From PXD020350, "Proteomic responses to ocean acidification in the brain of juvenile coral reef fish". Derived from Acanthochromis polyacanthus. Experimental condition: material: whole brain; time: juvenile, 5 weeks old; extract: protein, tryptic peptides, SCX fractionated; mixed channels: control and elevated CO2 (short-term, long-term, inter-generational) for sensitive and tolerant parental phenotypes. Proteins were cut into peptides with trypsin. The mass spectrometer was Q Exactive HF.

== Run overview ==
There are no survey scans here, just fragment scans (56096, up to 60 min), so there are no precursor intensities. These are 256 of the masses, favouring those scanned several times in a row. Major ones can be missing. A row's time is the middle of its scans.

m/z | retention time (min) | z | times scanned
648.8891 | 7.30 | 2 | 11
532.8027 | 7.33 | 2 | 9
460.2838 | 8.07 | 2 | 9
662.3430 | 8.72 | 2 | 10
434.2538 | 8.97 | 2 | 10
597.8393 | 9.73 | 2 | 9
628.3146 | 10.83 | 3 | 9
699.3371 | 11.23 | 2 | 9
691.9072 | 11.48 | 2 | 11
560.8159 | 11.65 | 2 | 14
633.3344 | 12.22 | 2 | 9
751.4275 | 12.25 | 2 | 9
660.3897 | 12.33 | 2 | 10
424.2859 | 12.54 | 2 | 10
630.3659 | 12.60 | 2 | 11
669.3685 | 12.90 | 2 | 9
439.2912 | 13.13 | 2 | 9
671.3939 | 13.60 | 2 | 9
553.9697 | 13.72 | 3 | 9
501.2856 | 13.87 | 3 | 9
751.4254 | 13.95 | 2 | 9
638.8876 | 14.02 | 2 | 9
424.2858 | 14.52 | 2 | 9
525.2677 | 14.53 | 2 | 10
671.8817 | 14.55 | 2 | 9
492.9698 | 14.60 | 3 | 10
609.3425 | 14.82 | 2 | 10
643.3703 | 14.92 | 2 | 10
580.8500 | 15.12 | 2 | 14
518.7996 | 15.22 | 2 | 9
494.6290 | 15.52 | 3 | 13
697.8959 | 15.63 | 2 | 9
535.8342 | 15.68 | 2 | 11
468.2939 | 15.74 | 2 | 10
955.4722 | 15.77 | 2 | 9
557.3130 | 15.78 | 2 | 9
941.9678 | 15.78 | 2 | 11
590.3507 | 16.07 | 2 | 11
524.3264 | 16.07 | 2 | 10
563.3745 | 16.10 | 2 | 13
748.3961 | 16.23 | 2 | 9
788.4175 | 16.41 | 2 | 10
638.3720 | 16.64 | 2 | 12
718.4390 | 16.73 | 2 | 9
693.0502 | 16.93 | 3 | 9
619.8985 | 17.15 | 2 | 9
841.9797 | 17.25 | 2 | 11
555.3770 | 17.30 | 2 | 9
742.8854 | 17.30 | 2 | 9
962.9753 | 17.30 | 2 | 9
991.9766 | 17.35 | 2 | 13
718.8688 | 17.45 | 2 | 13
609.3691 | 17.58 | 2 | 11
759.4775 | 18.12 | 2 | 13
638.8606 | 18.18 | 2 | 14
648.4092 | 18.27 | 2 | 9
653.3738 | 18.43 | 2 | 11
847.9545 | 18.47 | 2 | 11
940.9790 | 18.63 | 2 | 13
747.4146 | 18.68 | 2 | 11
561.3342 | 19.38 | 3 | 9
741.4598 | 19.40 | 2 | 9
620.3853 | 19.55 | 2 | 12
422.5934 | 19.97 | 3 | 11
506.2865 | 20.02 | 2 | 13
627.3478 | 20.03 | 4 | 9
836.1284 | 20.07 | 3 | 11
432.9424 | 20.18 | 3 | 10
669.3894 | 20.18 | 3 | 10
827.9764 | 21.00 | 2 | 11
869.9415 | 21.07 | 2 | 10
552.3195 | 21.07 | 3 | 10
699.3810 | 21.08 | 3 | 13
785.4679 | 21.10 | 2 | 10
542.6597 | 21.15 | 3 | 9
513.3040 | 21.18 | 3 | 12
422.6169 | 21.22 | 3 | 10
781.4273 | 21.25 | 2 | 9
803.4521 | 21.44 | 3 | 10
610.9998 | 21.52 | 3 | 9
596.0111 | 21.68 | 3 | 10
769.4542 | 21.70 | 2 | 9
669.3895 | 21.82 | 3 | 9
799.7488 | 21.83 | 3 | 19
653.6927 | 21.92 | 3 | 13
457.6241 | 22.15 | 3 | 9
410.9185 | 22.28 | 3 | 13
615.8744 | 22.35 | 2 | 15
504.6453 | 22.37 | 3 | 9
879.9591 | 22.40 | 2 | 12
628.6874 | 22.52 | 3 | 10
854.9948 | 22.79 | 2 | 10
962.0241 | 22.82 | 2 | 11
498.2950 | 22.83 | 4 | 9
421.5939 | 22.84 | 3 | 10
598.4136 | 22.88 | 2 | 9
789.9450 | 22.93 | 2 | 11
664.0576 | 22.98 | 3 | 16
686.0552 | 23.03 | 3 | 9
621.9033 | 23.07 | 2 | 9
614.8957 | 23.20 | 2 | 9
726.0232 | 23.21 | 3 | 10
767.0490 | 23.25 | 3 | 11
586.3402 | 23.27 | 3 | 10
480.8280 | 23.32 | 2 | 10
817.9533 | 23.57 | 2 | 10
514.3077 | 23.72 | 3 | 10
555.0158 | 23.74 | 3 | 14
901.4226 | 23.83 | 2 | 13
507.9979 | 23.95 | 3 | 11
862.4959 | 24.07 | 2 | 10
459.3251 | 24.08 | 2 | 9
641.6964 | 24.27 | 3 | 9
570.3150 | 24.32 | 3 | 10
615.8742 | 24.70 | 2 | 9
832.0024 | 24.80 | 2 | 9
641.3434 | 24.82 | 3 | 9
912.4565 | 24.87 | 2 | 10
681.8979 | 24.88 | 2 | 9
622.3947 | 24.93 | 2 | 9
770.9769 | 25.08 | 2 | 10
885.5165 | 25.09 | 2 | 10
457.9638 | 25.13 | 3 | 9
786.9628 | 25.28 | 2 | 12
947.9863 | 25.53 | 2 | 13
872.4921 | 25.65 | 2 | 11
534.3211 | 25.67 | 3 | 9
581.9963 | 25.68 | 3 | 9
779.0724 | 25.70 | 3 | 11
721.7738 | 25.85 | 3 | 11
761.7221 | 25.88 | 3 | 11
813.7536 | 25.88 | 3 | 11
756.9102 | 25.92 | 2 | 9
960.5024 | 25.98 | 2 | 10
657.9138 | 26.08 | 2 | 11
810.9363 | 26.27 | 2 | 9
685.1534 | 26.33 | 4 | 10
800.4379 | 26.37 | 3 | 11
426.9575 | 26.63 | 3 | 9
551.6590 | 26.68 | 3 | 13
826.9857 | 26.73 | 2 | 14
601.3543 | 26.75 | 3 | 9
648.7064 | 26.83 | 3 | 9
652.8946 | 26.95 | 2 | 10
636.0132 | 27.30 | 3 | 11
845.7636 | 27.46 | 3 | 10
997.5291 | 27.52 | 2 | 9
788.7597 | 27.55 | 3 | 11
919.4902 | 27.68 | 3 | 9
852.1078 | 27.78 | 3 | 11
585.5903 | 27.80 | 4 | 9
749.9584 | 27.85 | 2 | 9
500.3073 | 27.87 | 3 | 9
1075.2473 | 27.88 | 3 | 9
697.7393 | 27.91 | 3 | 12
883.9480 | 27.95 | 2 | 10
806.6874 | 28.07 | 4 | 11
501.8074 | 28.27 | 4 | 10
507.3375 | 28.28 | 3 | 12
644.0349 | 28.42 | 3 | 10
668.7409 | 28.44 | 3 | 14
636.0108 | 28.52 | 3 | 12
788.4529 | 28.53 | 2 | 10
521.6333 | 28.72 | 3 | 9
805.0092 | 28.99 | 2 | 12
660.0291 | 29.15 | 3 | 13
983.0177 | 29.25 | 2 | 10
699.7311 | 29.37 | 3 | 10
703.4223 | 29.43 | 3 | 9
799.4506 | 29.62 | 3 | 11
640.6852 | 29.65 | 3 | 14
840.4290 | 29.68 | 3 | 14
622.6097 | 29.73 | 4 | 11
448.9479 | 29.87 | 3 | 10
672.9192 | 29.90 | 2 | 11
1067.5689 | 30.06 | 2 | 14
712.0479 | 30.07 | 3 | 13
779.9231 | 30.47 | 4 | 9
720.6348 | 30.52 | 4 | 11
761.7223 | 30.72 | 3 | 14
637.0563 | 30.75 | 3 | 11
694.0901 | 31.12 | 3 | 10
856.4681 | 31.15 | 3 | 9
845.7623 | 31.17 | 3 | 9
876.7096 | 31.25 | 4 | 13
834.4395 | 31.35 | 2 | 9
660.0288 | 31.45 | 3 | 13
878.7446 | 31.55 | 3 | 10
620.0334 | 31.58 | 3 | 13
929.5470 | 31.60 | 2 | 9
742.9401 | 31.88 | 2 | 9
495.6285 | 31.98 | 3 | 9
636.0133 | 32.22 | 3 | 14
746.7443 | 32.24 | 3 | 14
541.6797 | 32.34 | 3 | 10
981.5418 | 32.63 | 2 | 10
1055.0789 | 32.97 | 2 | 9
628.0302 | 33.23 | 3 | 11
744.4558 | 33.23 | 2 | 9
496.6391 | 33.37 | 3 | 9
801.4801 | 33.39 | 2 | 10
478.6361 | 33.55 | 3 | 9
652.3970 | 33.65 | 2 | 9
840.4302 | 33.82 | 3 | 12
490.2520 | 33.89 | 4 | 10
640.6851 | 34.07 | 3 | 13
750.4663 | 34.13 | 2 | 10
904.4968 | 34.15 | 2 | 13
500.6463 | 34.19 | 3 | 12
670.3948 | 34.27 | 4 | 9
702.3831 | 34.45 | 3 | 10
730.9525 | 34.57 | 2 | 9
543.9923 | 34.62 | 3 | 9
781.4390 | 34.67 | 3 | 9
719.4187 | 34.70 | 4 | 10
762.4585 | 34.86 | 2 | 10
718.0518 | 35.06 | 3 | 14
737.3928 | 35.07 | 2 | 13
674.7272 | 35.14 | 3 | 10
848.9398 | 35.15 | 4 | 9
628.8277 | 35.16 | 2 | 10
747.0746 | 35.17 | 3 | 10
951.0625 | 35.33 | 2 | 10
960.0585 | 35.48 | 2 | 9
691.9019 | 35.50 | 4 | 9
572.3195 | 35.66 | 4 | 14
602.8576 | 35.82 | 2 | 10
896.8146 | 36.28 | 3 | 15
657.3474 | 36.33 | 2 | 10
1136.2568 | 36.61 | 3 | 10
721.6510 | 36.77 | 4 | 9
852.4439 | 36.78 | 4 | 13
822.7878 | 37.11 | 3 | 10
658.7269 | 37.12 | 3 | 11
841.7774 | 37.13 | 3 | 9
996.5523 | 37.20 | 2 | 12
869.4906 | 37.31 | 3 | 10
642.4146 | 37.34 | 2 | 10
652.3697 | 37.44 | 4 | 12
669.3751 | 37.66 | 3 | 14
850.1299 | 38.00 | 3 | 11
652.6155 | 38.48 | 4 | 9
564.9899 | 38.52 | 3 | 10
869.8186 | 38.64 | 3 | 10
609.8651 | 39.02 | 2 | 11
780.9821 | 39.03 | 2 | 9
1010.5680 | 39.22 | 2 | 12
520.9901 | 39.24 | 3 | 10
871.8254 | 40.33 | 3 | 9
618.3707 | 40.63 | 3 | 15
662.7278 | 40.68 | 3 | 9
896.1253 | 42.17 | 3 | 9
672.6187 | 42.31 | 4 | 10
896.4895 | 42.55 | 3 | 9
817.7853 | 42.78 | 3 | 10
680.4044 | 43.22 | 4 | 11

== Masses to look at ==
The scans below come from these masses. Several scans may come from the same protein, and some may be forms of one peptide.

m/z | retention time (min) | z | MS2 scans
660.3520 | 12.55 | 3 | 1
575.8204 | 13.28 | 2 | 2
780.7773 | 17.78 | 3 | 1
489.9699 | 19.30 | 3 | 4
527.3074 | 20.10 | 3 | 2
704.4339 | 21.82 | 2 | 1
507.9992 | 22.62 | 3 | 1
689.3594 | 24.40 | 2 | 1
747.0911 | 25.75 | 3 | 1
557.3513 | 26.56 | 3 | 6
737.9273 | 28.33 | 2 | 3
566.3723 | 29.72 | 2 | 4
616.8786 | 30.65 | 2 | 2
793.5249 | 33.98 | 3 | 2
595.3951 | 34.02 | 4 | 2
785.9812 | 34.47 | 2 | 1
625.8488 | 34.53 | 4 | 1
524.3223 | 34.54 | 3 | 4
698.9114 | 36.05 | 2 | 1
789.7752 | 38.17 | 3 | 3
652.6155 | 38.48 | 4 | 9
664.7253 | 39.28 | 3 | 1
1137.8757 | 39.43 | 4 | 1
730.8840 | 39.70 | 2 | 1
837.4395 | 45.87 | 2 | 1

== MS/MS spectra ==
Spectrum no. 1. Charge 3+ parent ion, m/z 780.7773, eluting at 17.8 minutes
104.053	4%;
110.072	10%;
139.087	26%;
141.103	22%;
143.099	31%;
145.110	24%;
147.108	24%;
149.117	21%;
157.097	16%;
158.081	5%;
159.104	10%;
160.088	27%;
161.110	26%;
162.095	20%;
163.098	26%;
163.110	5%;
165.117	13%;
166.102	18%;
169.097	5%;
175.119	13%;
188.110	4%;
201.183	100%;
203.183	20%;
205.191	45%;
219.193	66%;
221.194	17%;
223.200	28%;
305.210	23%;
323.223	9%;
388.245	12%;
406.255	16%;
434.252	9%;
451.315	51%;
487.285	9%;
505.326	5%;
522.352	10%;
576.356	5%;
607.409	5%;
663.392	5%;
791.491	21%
Proposed sequence: (+304.21)-TVASSGRPTASVMPSGVK(+304.21) (prob. 90%)
Annotation:
y1: 451.315
intact tag: 305.210
y5: 791.491
b1: 406.255
b4: 663.392
b3: 576.356
y3: 607.409
b2: 505.326
immonium M: 104.053

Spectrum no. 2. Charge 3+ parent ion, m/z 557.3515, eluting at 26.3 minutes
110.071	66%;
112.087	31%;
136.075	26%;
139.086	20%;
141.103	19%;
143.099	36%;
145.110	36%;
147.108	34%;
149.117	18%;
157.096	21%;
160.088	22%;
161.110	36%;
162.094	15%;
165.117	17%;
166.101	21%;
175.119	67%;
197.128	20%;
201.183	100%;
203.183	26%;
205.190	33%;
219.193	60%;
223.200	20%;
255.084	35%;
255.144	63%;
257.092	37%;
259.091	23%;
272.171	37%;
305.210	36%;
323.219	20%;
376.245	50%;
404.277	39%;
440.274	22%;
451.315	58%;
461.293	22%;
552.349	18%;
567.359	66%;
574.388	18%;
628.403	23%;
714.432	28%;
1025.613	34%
Proposed sequence: (+304.21)-ALRPTIFPVVPR (prob. 99%)
Annotation:
y1: 175.119
y5: 567.359
y2-NH3: 255.144
b1: 376.245
y2: 272.171
intact tag: 305.210
y9: 1025.613
immonium R-NH3: 112.087
y6: 714.432
b3-NH3: 628.403
b3(2+): 323.219
b7(2+): 552.349

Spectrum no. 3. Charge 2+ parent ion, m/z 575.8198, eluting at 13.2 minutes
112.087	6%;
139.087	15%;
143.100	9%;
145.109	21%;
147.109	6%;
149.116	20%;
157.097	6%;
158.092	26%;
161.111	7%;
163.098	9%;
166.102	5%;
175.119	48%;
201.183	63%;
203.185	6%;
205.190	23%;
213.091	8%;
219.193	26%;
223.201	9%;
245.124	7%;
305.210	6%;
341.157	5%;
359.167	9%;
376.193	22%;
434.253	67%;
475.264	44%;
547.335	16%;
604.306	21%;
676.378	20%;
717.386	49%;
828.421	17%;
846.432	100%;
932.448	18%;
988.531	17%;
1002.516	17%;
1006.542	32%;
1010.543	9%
Proposed sequence: (+304.21)-EIEVGGSR (prob. 99%)
Annotation:
b1: 434.253
y7: 717.386
y1: 175.119
y5: 475.264
y1-NH3: 158.092
y4: 376.193
y6: 604.306
b3: 676.378
b2: 547.335
y4-NH3: 359.167
y2-NH3: 245.124
intact tag: 305.210
internal VG: 157.097
immonium R-NH3: 112.087

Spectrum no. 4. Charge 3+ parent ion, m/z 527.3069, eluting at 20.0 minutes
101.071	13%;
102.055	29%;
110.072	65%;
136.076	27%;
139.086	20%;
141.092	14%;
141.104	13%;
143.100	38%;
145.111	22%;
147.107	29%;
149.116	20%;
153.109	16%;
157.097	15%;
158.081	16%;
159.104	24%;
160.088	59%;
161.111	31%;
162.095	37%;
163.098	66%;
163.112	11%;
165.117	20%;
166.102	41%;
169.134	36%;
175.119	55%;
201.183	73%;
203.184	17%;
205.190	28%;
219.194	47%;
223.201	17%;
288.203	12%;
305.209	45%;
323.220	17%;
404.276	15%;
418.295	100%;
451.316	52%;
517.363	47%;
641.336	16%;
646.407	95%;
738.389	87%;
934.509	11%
Proposed sequence: (+304.21)-LVEPVPDTHIR (prob. 99%)
Annotation:
b1: 418.295
b3: 646.407
y6: 738.389
immonium H: 110.072
y1: 175.119
b2: 517.363
intact tag: 305.209
immonium E: 102.055
y5: 641.336
y2: 288.203
y8: 934.509

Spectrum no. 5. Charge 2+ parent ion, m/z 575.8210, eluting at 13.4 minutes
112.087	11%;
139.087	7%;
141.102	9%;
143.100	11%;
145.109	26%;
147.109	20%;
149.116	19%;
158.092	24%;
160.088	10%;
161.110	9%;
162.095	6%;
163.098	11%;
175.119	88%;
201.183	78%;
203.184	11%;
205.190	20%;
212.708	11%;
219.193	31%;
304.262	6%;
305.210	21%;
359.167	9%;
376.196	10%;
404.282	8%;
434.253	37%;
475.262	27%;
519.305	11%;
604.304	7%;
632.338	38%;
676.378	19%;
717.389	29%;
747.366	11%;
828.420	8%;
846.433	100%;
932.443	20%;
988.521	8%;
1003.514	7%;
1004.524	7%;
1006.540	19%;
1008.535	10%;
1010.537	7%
The same precursor as scan 3 and at about the same time. Recurring here: scan 3's b1, b3, y1, y4, y5, y6 and y7.
Proposed sequence: (+304.21)-EIEVGGSR (prob. 99%)
Annotation:
y1: 175.119
b1: 434.253
y7: 717.389
y5: 475.262
y1-NH3: 158.092
intact tag: 305.210
b3: 676.378
immonium R-NH3: 112.087
y4: 376.196
y4-NH3: 359.167
y6: 604.304

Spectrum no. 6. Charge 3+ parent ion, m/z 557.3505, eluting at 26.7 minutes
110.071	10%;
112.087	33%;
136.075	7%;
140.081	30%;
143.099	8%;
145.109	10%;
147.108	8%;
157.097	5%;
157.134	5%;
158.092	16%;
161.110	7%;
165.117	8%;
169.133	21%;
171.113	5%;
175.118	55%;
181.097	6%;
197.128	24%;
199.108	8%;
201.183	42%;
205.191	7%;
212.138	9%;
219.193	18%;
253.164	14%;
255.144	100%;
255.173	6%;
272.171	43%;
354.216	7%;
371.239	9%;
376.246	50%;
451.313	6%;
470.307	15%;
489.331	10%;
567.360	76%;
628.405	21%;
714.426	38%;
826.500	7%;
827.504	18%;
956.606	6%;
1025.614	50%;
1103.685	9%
The same precursor as scan 2 and at about the same time. Shared peaks include scan 2's b1, y1, y2, y5, y6 and y9.
Proposed sequence: (+304.21)-ALRPTIFPVVPR (prob. 99%)
Annotation:
y2-NH3: 255.144
y5: 567.360
y1: 175.118
b1: 376.246
y9: 1025.614
y2: 272.171
y6: 714.426
immonium R-NH3: 112.087
internal PV: 197.128
b3-NH3: 628.405
internal PV-CO: 169.133
y7: 827.504
y1-NH3: 158.092
y4: 470.307
b2: 489.331
y3: 371.239
b7: 1103.685
internal PT: 199.108
y3-NH3: 354.216
b5-NH3: 826.500
internal PT-H2O: 181.097
internal PT-CO: 171.113

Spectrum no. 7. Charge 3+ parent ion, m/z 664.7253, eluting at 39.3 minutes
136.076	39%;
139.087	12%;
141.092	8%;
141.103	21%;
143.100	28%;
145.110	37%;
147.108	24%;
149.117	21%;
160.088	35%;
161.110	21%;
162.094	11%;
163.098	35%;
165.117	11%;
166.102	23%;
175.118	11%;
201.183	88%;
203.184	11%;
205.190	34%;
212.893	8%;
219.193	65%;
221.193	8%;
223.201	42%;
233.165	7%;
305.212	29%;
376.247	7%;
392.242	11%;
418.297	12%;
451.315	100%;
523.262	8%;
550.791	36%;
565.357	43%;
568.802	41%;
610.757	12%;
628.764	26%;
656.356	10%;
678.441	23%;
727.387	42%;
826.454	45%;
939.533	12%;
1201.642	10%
Proposed sequence: (+304.21)-STYAVLFDIINK(+304.21) (prob. 99%)
Annotation:
y1: 451.315
b5: 826.454
y2: 565.357
b4: 727.387
immonium Y: 136.076
intact tag: 305.212
y3: 678.441
b6: 939.533
b1: 392.242
b3: 656.356
b8: 1201.642

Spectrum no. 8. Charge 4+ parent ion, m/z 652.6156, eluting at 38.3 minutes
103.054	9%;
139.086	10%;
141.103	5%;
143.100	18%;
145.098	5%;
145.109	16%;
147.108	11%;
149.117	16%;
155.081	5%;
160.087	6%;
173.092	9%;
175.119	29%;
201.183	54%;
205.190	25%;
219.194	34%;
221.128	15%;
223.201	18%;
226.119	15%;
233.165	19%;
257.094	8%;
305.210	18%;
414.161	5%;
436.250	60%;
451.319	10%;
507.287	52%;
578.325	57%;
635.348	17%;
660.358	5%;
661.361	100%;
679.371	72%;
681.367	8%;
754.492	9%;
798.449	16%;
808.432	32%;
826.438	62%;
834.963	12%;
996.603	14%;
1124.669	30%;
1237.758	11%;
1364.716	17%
Proposed sequence: none found
Part of the spectrum fits: (+304.21)-MAATFIGNSTAIQELFK(+304.21)R (4+), giving y1 175.119, b2 507.287, b3 578.325, b4 679.371, y3 754.492, b5 826.438, y6 1124.669, y7 1237.758

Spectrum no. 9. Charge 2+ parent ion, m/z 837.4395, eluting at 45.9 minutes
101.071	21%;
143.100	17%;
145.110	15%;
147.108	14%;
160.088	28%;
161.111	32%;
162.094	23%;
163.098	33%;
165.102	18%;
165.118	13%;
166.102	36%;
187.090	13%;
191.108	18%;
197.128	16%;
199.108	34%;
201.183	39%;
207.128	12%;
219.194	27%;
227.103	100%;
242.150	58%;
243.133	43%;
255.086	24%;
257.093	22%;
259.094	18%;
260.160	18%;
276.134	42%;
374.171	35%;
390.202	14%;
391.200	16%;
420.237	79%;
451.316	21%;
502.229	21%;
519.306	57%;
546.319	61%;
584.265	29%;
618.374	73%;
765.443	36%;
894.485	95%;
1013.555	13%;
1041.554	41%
Proposed sequence: (+304.21)-DVVFEFPEFQL (prob. 99%)
Annotation:
b5: 894.485
b1: 420.237
b3: 618.374
y2-H2O: 242.150
b2: 519.306
y2-NH3: 243.133
b6: 1041.554
b4: 765.443
internal EFP: 374.171
internal PEFQ: 502.229
immonium Q: 101.071
y2: 260.160
y3-NH3: 390.202
a6: 1013.555

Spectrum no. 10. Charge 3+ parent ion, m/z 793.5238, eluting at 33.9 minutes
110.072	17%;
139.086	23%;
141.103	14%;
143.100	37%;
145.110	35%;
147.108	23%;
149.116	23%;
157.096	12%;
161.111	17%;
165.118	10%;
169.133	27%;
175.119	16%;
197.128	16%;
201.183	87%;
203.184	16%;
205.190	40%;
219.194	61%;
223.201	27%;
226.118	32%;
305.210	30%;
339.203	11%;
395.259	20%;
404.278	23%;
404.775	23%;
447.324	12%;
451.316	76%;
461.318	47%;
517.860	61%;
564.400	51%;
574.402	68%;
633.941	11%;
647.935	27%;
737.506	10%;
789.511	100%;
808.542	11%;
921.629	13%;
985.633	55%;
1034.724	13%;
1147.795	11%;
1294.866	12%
Proposed sequence: (+304.21)-K(+304.21)AIIIFVPVPQLK(+304.21) (prob. 99%)
Annotation:
y4: 789.511
y1: 451.316
b5(2+): 574.402
b4(2+): 517.860
y6: 985.633
y2: 564.400
b3(2+): 461.318
internal PQ: 226.118
intact tag: 305.210
internal VP-CO: 169.133
b6(2+): 647.935
b2(2+): 404.775
y4(2+): 395.259
internal VP: 197.128
b3: 921.629
b6: 1294.866
b5: 1147.795
internal PQL: 339.203
b2: 808.542
b1: 737.506

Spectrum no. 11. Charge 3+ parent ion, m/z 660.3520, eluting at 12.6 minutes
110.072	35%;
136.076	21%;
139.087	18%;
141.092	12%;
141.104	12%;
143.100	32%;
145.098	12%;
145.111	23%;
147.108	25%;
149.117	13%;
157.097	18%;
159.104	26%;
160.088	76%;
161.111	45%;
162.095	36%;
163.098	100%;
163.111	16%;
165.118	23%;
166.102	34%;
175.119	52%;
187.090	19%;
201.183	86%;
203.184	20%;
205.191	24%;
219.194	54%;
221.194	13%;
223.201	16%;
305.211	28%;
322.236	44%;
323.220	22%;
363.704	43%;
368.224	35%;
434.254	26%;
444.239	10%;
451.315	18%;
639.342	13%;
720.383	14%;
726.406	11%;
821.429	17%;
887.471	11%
Proposed sequence: (+304.21)-ESAQTLASPTAETGRR (prob. 90%)
Annotation:
y1: 175.119
intact tag: 305.211
b1: 434.254
b5: 821.429
b4: 720.383
y8: 887.471
y8(2+): 444.239

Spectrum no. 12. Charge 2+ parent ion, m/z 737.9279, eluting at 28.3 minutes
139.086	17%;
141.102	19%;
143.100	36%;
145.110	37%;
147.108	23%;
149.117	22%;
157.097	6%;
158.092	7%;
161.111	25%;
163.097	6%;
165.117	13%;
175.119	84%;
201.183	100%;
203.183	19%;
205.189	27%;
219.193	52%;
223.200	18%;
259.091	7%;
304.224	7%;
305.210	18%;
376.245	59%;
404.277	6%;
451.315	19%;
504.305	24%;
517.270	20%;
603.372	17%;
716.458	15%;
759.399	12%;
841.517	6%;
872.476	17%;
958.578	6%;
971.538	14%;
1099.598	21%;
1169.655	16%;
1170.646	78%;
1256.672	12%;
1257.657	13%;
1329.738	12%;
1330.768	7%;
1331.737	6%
Proposed sequence: (+304.21)-AQVLLENVER (prob. 99%)
Annotation:
y1: 175.119
b1: 376.245
b2: 504.305
y9: 1099.598
y4: 517.270
intact tag: 305.210
y7: 872.476
b3: 603.372
b4: 716.458
y8: 971.538
y6: 759.399
y1-NH3: 158.092
b6: 958.578

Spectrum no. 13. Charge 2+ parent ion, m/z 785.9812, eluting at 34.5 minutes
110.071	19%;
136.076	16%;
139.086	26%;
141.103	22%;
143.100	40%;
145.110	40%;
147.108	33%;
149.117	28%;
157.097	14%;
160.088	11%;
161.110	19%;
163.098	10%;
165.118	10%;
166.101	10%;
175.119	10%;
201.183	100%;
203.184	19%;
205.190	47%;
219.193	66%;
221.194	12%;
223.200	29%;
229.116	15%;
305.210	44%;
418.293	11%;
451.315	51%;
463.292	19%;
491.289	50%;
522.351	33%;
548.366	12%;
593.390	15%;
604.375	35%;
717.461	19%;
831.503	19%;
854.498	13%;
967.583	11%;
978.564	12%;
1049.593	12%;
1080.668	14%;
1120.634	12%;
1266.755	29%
Proposed sequence: (+304.21)-WLLNFAAK(+304.21) (prob. 99%)
Annotation:
y1: 451.315
b1: 491.289
intact tag: 305.210
b2: 604.375
y2: 522.351
a1: 463.292
b4: 831.503
b3: 717.461
y3: 593.390
y7: 1080.668
y5: 854.498
b5: 978.564
b7: 1120.634
b6: 1049.593
y6: 967.583

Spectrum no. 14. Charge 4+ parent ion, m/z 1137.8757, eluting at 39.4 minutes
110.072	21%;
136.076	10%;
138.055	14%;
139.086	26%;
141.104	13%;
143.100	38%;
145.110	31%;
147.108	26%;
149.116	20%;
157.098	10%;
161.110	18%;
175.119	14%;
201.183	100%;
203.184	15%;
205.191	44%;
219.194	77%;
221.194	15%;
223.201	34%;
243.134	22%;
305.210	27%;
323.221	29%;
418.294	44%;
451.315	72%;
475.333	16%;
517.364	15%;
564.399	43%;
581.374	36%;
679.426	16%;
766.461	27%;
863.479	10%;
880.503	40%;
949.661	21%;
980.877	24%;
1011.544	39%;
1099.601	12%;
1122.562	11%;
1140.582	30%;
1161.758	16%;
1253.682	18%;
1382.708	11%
Proposed sequence: (+304.21)-IVK(+304.21)PN(+0.98)GEK(+304.21)PDEFESGISQALLELEMNSDLK(+304.21) (prob. 85%)
Annotation:
y1: 451.315
b1: 418.294
y2: 564.399
y5: 880.503
y6: 1011.544
b5(2+): 581.374
y7: 1140.582
intact tag: 305.210
y4: 766.461
b19(3+): 980.877
internal LE: 243.134
b3: 949.661
y8: 1253.682
y3: 679.426
b3(2+): 475.333
b5: 1161.758
b2: 517.364
y9: 1382.708
y7-H2O: 1122.562
y5-NH3: 863.479

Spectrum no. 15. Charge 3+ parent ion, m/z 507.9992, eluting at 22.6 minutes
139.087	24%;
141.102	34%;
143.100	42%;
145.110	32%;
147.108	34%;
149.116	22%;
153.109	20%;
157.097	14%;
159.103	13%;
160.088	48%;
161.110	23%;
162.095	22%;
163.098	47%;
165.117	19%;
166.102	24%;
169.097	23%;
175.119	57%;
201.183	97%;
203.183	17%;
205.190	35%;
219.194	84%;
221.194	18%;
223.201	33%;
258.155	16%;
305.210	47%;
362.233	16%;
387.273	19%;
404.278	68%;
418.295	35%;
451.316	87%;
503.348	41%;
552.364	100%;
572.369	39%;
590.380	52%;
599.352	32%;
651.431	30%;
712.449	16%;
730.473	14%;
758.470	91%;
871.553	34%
Proposed sequence: (+304.21)-VVSPALVTK(+304.21) (prob. 98%)
Annotation:
y2: 552.364
b5: 758.470
y1: 451.316
b1: 404.278
b3: 590.380
intact tag: 305.210
b2: 503.348
b3-H2O: 572.369
b6: 871.553
y3: 651.431
a5: 730.473

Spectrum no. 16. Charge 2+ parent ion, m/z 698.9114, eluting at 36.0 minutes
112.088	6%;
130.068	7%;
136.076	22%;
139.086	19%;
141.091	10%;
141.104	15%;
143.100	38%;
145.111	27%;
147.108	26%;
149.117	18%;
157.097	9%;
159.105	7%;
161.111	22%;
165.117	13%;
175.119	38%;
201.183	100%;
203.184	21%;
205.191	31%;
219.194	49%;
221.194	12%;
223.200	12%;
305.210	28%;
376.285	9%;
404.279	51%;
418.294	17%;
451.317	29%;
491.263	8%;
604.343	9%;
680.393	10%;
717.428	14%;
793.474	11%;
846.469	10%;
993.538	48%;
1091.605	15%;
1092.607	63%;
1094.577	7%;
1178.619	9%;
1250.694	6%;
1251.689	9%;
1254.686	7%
Proposed sequence: (+304.21)-VFELLTNTR (prob. 99%)
Annotation:
b1: 404.279
y8: 993.538
y1: 175.119
y6: 717.428
b4: 793.474
y7: 846.469
b3: 680.393
a1: 376.285
y5: 604.343
y4: 491.263
immonium R-NH3: 112.088

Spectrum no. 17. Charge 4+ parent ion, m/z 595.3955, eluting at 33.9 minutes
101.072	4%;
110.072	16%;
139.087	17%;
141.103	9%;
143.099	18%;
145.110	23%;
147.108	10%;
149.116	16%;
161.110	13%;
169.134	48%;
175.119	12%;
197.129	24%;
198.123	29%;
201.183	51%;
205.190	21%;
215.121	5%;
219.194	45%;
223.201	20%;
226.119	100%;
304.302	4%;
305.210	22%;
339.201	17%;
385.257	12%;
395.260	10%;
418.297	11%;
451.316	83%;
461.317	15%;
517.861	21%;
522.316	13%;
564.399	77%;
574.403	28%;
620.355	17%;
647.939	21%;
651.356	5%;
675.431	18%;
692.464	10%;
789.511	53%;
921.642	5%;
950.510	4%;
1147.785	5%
Same neutral mass as scan 10, in a different charge state and at about the same time. Shared peaks include scan 10's b4(2+), b5, b5(2+), b6(2+), y1, y2, y4 and y4(2+).
Proposed sequence: (+304.21)-K(+304.21)AIIIFVPVPQLK(+304.21) (prob. 99%)
Annotation:
y1: 451.316
y2: 564.399
y4: 789.511
b5(2+): 574.403
intact tag: 305.210
b6(2+): 647.939
b4(2+): 517.861
y3-NH3: 675.431
internal PQL: 339.201
b3(2+): 461.317
y4(2+): 395.260
y3: 692.464
b5: 1147.785
b3: 921.642
immonium Q: 101.072

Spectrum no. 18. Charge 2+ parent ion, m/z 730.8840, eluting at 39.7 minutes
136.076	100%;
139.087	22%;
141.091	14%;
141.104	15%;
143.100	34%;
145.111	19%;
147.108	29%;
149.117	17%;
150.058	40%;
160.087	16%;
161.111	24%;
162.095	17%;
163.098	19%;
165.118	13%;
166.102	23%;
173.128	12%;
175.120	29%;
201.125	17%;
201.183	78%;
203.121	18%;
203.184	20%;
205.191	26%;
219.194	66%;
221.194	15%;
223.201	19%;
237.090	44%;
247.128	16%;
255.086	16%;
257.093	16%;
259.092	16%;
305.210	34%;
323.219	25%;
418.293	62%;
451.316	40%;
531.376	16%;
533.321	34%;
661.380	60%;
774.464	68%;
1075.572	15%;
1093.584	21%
Proposed sequence: (+304.21)-IDQLYSSISM (prob. 99%)
Annotation:
immonium Y: 136.076
b4: 774.464
b1: 418.293
b3: 661.380
y2: 237.090
y1: 150.058
intact tag: 305.210
b2: 533.321
b7-H2O: 1093.584

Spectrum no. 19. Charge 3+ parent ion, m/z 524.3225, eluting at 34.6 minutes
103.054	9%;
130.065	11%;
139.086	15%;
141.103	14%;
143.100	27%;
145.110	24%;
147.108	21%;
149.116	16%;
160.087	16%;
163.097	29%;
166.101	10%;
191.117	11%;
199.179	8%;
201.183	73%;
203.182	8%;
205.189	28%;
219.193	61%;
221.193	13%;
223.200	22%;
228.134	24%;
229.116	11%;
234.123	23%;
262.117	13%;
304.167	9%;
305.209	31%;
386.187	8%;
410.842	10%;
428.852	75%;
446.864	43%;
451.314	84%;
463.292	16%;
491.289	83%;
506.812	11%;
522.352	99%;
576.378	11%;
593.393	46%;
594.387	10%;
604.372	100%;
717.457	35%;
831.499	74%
Same neutral mass as scan 13, in a different charge state and at about the same time. Recurring here: that scan's b1, b2, b3, b4, y1, y2 and y3.
Proposed sequence: (+304.21)-WLLNFAAK(+304.21) (prob. 99%)
Annotation:
b2: 604.372
y2: 522.352
y1: 451.314
b1: 491.289
b4: 831.499
y3: 593.393
b3: 717.457
intact tag: 305.209
internal LN: 228.134
internal NF-CO: 234.123
a1: 463.292
internal NF: 262.117
a2: 576.378

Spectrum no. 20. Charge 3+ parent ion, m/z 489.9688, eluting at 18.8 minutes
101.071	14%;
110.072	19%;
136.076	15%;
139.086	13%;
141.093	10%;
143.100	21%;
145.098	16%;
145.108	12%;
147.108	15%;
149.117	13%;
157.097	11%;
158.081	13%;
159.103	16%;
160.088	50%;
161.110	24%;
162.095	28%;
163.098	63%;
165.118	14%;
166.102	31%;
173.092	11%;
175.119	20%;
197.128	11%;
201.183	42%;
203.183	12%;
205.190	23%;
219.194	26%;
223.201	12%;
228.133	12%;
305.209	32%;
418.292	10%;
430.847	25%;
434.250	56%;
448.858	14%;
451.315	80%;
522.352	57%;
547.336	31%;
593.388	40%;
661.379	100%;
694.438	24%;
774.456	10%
Proposed sequence: (+304.21)-ELNITAAK(+304.21) (prob. 99%)
Annotation:
b3: 661.379
y1: 451.315
y2: 522.352
b1: 434.250
y3: 593.388
intact tag: 305.209
b2: 547.336
y4: 694.438
b4: 774.456

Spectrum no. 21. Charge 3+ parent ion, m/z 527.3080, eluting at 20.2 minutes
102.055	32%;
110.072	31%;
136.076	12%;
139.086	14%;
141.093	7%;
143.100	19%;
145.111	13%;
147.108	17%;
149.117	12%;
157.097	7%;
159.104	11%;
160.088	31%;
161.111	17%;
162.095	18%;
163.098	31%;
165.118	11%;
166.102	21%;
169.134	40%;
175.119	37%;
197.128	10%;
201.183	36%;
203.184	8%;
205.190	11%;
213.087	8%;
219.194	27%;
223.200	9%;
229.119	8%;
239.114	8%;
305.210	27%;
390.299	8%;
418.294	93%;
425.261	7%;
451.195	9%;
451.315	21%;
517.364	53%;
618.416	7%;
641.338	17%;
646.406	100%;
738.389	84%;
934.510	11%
Same precursor as scan 4 and at about the same time. The peaks in common include that scan's b1, b2, b3, y1, y5, y6 and y8.
Proposed sequence: (+304.21)-LVEPVPDTHIR (prob. 99%)
Annotation:
b3: 646.406
b1: 418.294
y6: 738.389
b2: 517.364
internal PV-CO: 169.134
y1: 175.119
immonium E: 102.055
immonium H: 110.072
intact tag: 305.210
y5: 641.338
y8: 934.510
internal PV: 197.128
internal PDTH: 451.195
internal VE: 229.119
a1: 390.299
internal PD: 213.087
internal TH: 239.114
y3: 425.261
a3: 618.416

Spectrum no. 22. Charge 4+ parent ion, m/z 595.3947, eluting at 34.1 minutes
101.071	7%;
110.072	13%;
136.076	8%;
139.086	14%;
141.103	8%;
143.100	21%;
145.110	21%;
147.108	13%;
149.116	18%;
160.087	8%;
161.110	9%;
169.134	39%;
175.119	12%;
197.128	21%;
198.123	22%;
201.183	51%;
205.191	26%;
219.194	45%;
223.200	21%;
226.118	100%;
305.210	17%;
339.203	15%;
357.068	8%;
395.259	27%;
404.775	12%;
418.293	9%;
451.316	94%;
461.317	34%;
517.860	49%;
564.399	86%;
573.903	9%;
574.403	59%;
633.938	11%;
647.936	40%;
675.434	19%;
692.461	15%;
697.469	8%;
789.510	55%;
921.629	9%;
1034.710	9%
The same neutral mass as scan 10, in a different charge state and at about the same time. Shared peaks include scan 10's b3(2+), b4(2+), b5(2+), b6(2+), y1, y2, y4 and y4(2+).
Proposed sequence: (+304.21)-K(+304.21)AIIIFVPVPQLK(+304.21) (prob. 99%)
Annotation:
internal PQ: 226.118
y1: 451.316
y2: 564.399
b5(2+): 574.403
y4: 789.510
b4(2+): 517.860
b6(2+): 647.936
internal VP-CO: 169.134
b3(2+): 461.317
y4(2+): 395.259
internal PQ-CO: 198.123
internal VP: 197.128
y3-NH3: 675.434
intact tag: 305.210
y3: 692.461
internal PQL: 339.203
b2(2+): 404.775
b3: 921.629
b4: 1034.710
b7(2+): 697.469
immonium Q: 101.071

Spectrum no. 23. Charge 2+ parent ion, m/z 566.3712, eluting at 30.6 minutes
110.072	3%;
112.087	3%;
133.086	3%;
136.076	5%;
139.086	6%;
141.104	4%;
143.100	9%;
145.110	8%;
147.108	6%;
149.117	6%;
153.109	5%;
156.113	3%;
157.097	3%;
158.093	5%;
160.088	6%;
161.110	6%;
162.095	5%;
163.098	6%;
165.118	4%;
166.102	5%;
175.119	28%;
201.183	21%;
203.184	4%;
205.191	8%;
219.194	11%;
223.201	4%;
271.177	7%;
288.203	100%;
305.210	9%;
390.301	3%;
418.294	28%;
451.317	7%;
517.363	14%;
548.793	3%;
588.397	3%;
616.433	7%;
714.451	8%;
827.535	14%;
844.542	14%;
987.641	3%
Proposed sequence: (+304.21)-LVVLDIR (prob. 99%)
Annotation:
y2: 288.203
y1: 175.119
b1: 418.294
b5: 844.542
b2: 517.363
intact tag: 305.210
y6: 714.451
y2-NH3: 271.177
b3: 616.433
y1-NH3: 158.093
a1: 390.301
immonium R-NH3: 112.087

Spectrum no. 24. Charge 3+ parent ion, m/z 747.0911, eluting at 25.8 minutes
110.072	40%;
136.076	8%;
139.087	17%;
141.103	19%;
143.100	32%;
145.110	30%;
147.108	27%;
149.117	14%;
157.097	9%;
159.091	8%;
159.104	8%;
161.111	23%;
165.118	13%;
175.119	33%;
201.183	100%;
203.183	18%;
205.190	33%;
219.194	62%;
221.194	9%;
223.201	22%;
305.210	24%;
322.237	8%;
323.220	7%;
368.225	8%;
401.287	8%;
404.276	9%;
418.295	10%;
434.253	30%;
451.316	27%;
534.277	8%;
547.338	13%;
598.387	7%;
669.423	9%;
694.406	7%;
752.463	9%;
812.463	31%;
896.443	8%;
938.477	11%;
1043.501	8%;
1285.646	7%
Proposed sequence: (+304.21)-ELFEDGK(+304.21)PNAELLR (prob. 99%)
Annotation:
y1: 175.119
y7: 812.463
b1: 434.253
intact tag: 305.210
b2: 547.338
b5: 938.477
y3: 401.287
b3: 694.406

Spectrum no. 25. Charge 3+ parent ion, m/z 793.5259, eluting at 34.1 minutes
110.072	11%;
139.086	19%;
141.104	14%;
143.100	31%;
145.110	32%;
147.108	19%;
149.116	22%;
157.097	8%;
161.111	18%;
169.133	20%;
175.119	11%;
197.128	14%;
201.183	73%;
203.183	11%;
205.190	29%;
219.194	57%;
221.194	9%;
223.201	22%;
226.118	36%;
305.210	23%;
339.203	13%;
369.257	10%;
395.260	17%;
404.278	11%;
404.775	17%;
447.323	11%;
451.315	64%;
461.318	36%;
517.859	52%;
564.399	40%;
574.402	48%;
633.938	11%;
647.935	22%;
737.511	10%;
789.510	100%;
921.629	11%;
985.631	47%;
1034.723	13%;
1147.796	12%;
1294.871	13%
The same neutral mass as scan 17, in a different charge state and at about the same time. The peaks in common include scan 17's b4(2+), b5, b5(2+), b6(2+), y1, y2, y4 and y4(2+).
Proposed sequence: (+304.21)-K(+304.21)AIIIFVPVPQLK(+304.21) (prob. 99%)
Annotation:
y4: 789.510
y1: 451.315
b4(2+): 517.859
b5(2+): 574.402
y6: 985.631
y2: 564.399
b3(2+): 461.318
internal PQ: 226.118
intact tag: 305.210
b6(2+): 647.935
internal VP-CO: 169.133
y4(2+): 395.260
b2(2+): 404.775
internal VP: 197.128
internal PQL: 339.203
b6: 1294.871
b5: 1147.796
b3: 921.629
b1(2+): 369.257
b1: 737.511

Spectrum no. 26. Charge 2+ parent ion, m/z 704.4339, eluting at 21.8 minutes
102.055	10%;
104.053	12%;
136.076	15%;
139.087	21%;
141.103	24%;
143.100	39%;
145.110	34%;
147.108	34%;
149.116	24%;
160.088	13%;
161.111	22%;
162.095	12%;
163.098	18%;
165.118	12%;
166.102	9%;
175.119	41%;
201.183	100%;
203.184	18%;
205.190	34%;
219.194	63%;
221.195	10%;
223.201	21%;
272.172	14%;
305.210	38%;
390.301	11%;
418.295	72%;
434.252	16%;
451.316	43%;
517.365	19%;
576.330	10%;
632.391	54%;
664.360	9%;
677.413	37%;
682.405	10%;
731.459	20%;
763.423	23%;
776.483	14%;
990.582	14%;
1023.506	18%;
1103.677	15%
Proposed sequence: (+304.21)-LVDVPEK(+304.21) (prob. 99%)
Annotation:
b1: 418.295
b3: 632.391
y1: 451.316
intact tag: 305.210
y3: 677.413
b4: 731.459
b2: 517.365
y6: 990.582
y4: 776.483
a1: 390.301
immonium E: 102.055

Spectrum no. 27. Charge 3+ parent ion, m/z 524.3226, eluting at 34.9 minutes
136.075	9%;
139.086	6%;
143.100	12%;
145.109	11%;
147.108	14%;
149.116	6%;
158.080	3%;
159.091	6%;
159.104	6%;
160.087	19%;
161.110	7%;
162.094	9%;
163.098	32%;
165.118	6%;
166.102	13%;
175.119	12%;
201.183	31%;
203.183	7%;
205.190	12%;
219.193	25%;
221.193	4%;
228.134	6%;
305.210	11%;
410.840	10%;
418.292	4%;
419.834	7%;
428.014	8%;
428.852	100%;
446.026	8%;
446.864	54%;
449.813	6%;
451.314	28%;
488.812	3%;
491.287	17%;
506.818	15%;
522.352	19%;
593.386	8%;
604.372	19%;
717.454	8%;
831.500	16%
The same precursor as scan 19 and at about the same time. The peaks in common include that scan's b1, b2, b3, b4, y1, y2 and y3.
Proposed sequence: (+304.21)-WLLNFAAK(+304.21) (prob. 99%)
Annotation:
y1: 451.314
b2: 604.372
y2: 522.352
b1: 491.287
b4: 831.500
intact tag: 305.210
b3: 717.454
y3: 593.386
immonium W: 159.091

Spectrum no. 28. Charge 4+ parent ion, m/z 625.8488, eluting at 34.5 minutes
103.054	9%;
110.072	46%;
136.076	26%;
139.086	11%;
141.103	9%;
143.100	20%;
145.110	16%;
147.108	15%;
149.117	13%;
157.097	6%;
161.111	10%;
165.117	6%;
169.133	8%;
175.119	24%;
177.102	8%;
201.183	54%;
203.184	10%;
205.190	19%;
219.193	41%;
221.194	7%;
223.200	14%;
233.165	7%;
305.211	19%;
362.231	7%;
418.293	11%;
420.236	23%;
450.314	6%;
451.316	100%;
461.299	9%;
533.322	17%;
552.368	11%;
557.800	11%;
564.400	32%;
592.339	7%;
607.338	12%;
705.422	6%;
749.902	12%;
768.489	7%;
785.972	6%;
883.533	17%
Proposed sequence: (+304.21)-GVMLTHGNVVADFSGFLK(+304.21) (prob. 99%)
Annotation:
y1: 451.316
immonium H: 110.072
y2: 564.400
intact tag: 305.211
b9(2+): 607.338
b12(2+): 749.902
b8(2+): 557.800
b2: 461.299
b1: 362.231
b3: 592.339
y4: 768.489
b4: 705.422

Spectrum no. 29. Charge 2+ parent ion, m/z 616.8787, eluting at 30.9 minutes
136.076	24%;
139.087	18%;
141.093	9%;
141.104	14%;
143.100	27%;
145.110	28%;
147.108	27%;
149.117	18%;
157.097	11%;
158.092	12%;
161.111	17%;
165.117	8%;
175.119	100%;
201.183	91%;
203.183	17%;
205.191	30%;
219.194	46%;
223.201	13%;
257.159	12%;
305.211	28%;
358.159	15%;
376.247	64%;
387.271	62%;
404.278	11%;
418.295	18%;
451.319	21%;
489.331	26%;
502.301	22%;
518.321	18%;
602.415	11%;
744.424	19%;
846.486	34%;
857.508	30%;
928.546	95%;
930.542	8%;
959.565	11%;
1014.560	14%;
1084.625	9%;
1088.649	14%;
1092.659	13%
Proposed sequence: (+304.21)-AILEDLVR (prob. 99%)
Annotation:
y1: 175.119
b1: 376.247
y3: 387.271
b5: 846.486
y7: 857.508
intact tag: 305.211
b2: 489.331
y4: 502.301
y6: 744.424
internal LED: 358.159
y2-NH3: 257.159
y1-NH3: 158.092
b6: 959.565
b3: 602.415

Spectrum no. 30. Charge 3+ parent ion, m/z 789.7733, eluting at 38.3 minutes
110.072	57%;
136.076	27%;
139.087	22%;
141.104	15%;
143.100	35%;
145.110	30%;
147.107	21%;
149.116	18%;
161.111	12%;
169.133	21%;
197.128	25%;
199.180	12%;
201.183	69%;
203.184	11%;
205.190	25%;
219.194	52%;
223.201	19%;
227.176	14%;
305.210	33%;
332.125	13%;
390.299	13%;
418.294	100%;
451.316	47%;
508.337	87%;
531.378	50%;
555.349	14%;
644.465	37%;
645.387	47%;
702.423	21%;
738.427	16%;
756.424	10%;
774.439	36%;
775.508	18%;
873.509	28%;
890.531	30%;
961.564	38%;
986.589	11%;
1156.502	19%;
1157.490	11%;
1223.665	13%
Proposed sequence: (+304.21)-IILMDAFDSALVEHGK(+304.21) (prob. 99%)
Annotation:
b1: 418.294
y2: 508.337
immonium H: 110.072
b2: 531.378
y3: 645.387
y1: 451.316
b6: 961.564
b3: 644.465
y4: 774.439
intact tag: 305.210
b5: 890.531
y5: 873.509
b4: 775.508
internal IL: 227.176
a1: 390.299
b8: 1223.665
internal IL-CO: 199.180
y6: 986.589
y4-H2O: 756.424

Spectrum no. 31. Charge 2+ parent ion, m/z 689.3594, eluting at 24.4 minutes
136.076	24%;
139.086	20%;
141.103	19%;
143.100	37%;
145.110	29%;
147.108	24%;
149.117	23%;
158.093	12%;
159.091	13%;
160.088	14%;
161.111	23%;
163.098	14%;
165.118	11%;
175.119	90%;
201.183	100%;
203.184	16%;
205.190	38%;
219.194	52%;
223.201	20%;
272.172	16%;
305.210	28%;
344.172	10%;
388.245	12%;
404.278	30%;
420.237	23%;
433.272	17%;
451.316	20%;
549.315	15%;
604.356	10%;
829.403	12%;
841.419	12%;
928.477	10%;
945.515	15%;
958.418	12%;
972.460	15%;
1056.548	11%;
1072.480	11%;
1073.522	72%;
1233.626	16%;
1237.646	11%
Proposed sequence: (+304.21)-TMYEVFQR (prob. 99%)
Annotation:
y1: 175.119
intact tag: 305.210
immonium Y: 136.076
y7: 972.460
y4: 549.315
b4: 829.403
y1-NH3: 158.093
y6: 841.419
b5: 928.477

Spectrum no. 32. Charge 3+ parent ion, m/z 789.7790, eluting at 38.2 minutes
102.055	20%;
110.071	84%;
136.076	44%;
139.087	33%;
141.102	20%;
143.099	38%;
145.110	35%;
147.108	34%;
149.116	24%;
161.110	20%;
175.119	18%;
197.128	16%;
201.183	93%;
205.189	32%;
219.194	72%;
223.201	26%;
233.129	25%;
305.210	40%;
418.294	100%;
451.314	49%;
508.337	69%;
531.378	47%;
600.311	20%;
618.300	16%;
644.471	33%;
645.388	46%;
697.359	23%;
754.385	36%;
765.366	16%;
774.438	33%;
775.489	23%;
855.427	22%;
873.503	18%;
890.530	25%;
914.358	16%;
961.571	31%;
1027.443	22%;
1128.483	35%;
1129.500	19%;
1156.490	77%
Same precursor as scan 30 and at about the same time. The peaks in common include that scan's b3, b5, b6, y1, y2, y3, y4 and y5.
Proposed sequence: (+304.21)-IILMDAFDSALVEHGK(+304.21) (prob. 99%)
Annotation:
b1: 418.294
immonium H: 110.071
y2: 508.337
y1: 451.314
b2: 531.378
y3: 645.388
intact tag: 305.210
b3: 644.471
y4: 774.438
b6: 961.571
b5: 890.530
immonium E: 102.055
y5: 873.503

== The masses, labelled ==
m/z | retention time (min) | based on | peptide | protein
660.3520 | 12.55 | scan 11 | (+304.21)-ESAQTLASPTAETGRR | Methyl-CpG-binding protein 2 (A0A3Q1G1X5)
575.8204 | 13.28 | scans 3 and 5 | (+304.21)-EIEVGGSR | 40S ribosomal protein S7 (A0A3Q1F394)
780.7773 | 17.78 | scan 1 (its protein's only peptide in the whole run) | (+304.21)-TVASSGRPTASVMPSGVK(+304.21) | Sulfide:quinone oxidoreductase, mitochondrial (A0A3Q1GCW5) (rests on one peptide)
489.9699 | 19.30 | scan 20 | (+304.21)-ELNITAAK(+304.21) | 40S ribosomal protein S7 (A0A3Q1F394)
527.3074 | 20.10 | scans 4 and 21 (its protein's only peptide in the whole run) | (+304.21)-LVEPVPDTHIR | Midline 2 (A0A3Q1GWG9) (rests on one peptide)
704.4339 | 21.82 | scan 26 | (+304.21)-LVDVPEK(+304.21) | Long-chain-fatty-acid--CoA ligase (A0A3Q1G7D1)
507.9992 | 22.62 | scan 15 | (+304.21)-VVSPALVTK(+304.21) | Methyl-CpG-binding protein 2 (A0A3Q1G1X5)
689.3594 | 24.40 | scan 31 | (+304.21)-TMYEVFQR | Long-chain-fatty-acid--CoA ligase (A0A3Q1G7D1)
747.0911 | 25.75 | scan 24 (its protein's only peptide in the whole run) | (+304.21)-ELFEDGK(+304.21)PNAELLR | Serine/threonine-protein phosphatase (A0A3Q1GF19) (rests on one peptide)
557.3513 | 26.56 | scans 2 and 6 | (+304.21)-ALRPTIFPVVPR | Long-chain-fatty-acid--CoA ligase (A0A3Q1G7D1)
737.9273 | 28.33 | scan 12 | (+304.21)-AQVLLENVER | Long-chain-fatty-acid--CoA ligase (A0A3Q1G7D1)
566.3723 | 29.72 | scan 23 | (+304.21)-LVVLDIR | Proteasome activator complex subunit 1 (A0A3Q1F5V0)
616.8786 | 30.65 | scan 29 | (+304.21)-AILEDLVR | Long-chain-fatty-acid--CoA ligase (A0A3Q1G7D1)
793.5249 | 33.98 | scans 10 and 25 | (+304.21)-K(+304.21)AIIIFVPVPQLK(+304.21) | 40S ribosomal protein S7 (A0A3Q1F394)
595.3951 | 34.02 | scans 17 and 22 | (+304.21)-K(+304.21)AIIIFVPVPQLK(+304.21) | 40S ribosomal protein S7 (A0A3Q1F394)
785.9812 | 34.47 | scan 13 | (+304.21)-WLLNFAAK(+304.21) | Long-chain-fatty-acid--CoA ligase (A0A3Q1G7D1)
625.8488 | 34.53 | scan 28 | (+304.21)-GVMLTHGNVVADFSGFLK(+304.21) | Long-chain-fatty-acid--CoA ligase (A0A3Q1G7D1)
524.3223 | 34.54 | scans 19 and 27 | (+304.21)-WLLNFAAK(+304.21) | Long-chain-fatty-acid--CoA ligase (A0A3Q1G7D1)
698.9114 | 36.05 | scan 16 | (+304.21)-VFELLTNTR | Proteasome activator complex subunit 1 (A0A3Q1F5V0)
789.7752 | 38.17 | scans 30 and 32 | (+304.21)-IILMDAFDSALVEHGK(+304.21) | Long-chain-fatty-acid--CoA ligase (A0A3Q1G7D1)
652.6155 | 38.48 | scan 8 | unknown | -
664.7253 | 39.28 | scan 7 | (+304.21)-STYAVLFDIINK(+304.21) | Proteasome activator complex subunit 1 (A0A3Q1F5V0)
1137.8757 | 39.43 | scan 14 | (+304.21)-IVK(+304.21)PN(+0.98)GEK(+304.21)PDEFESGISQALLELEMNSDLK(+304.21) | 40S ribosomal protein S7 (A0A3Q1F394)
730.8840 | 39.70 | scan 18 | (+304.21)-IDQLYSSISM | Long-chain-fatty-acid--CoA ligase (A0A3Q1G7D1)
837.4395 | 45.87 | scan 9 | (+304.21)-DVVFEFPEFQL | 40S ribosomal protein S7 (A0A3Q1F394)

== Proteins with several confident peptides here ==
- Scans 2, 6, 12, 13, 18, 19, 26, 27, 28, 29, 30, 31 and 32: 9 peptides of Long-chain-fatty-acid--CoA ligase (A0A3Q1G7D1). These scans cover residues 115-122, 230-239, 248-263, 309-326, 381-392, 412-419, 515-521, 657-664 and 713-722 of its 722 residues.
- Scans 3, 5, 9, 10, 14, 17, 20, 22 and 25: 5 peptides of 40S ribosomal protein S7 (A0A3Q1F394). These scans cover residues 8-37, 42-70 and 184-194 of its 194 residues.
- Scans 7, 16 and 23: 3 peptides of Proteasome activator complex subunit 1 (A0A3Q1F5V0). These scans cover residues 145-153 and 203-221 of its 238 residues.
- Scans 11 and 15: 2 peptides of Methyl-CpG-binding protein 2 (A0A3Q1G1X5). These scans cover residues 231-239 and 341-356 of its 502 residues.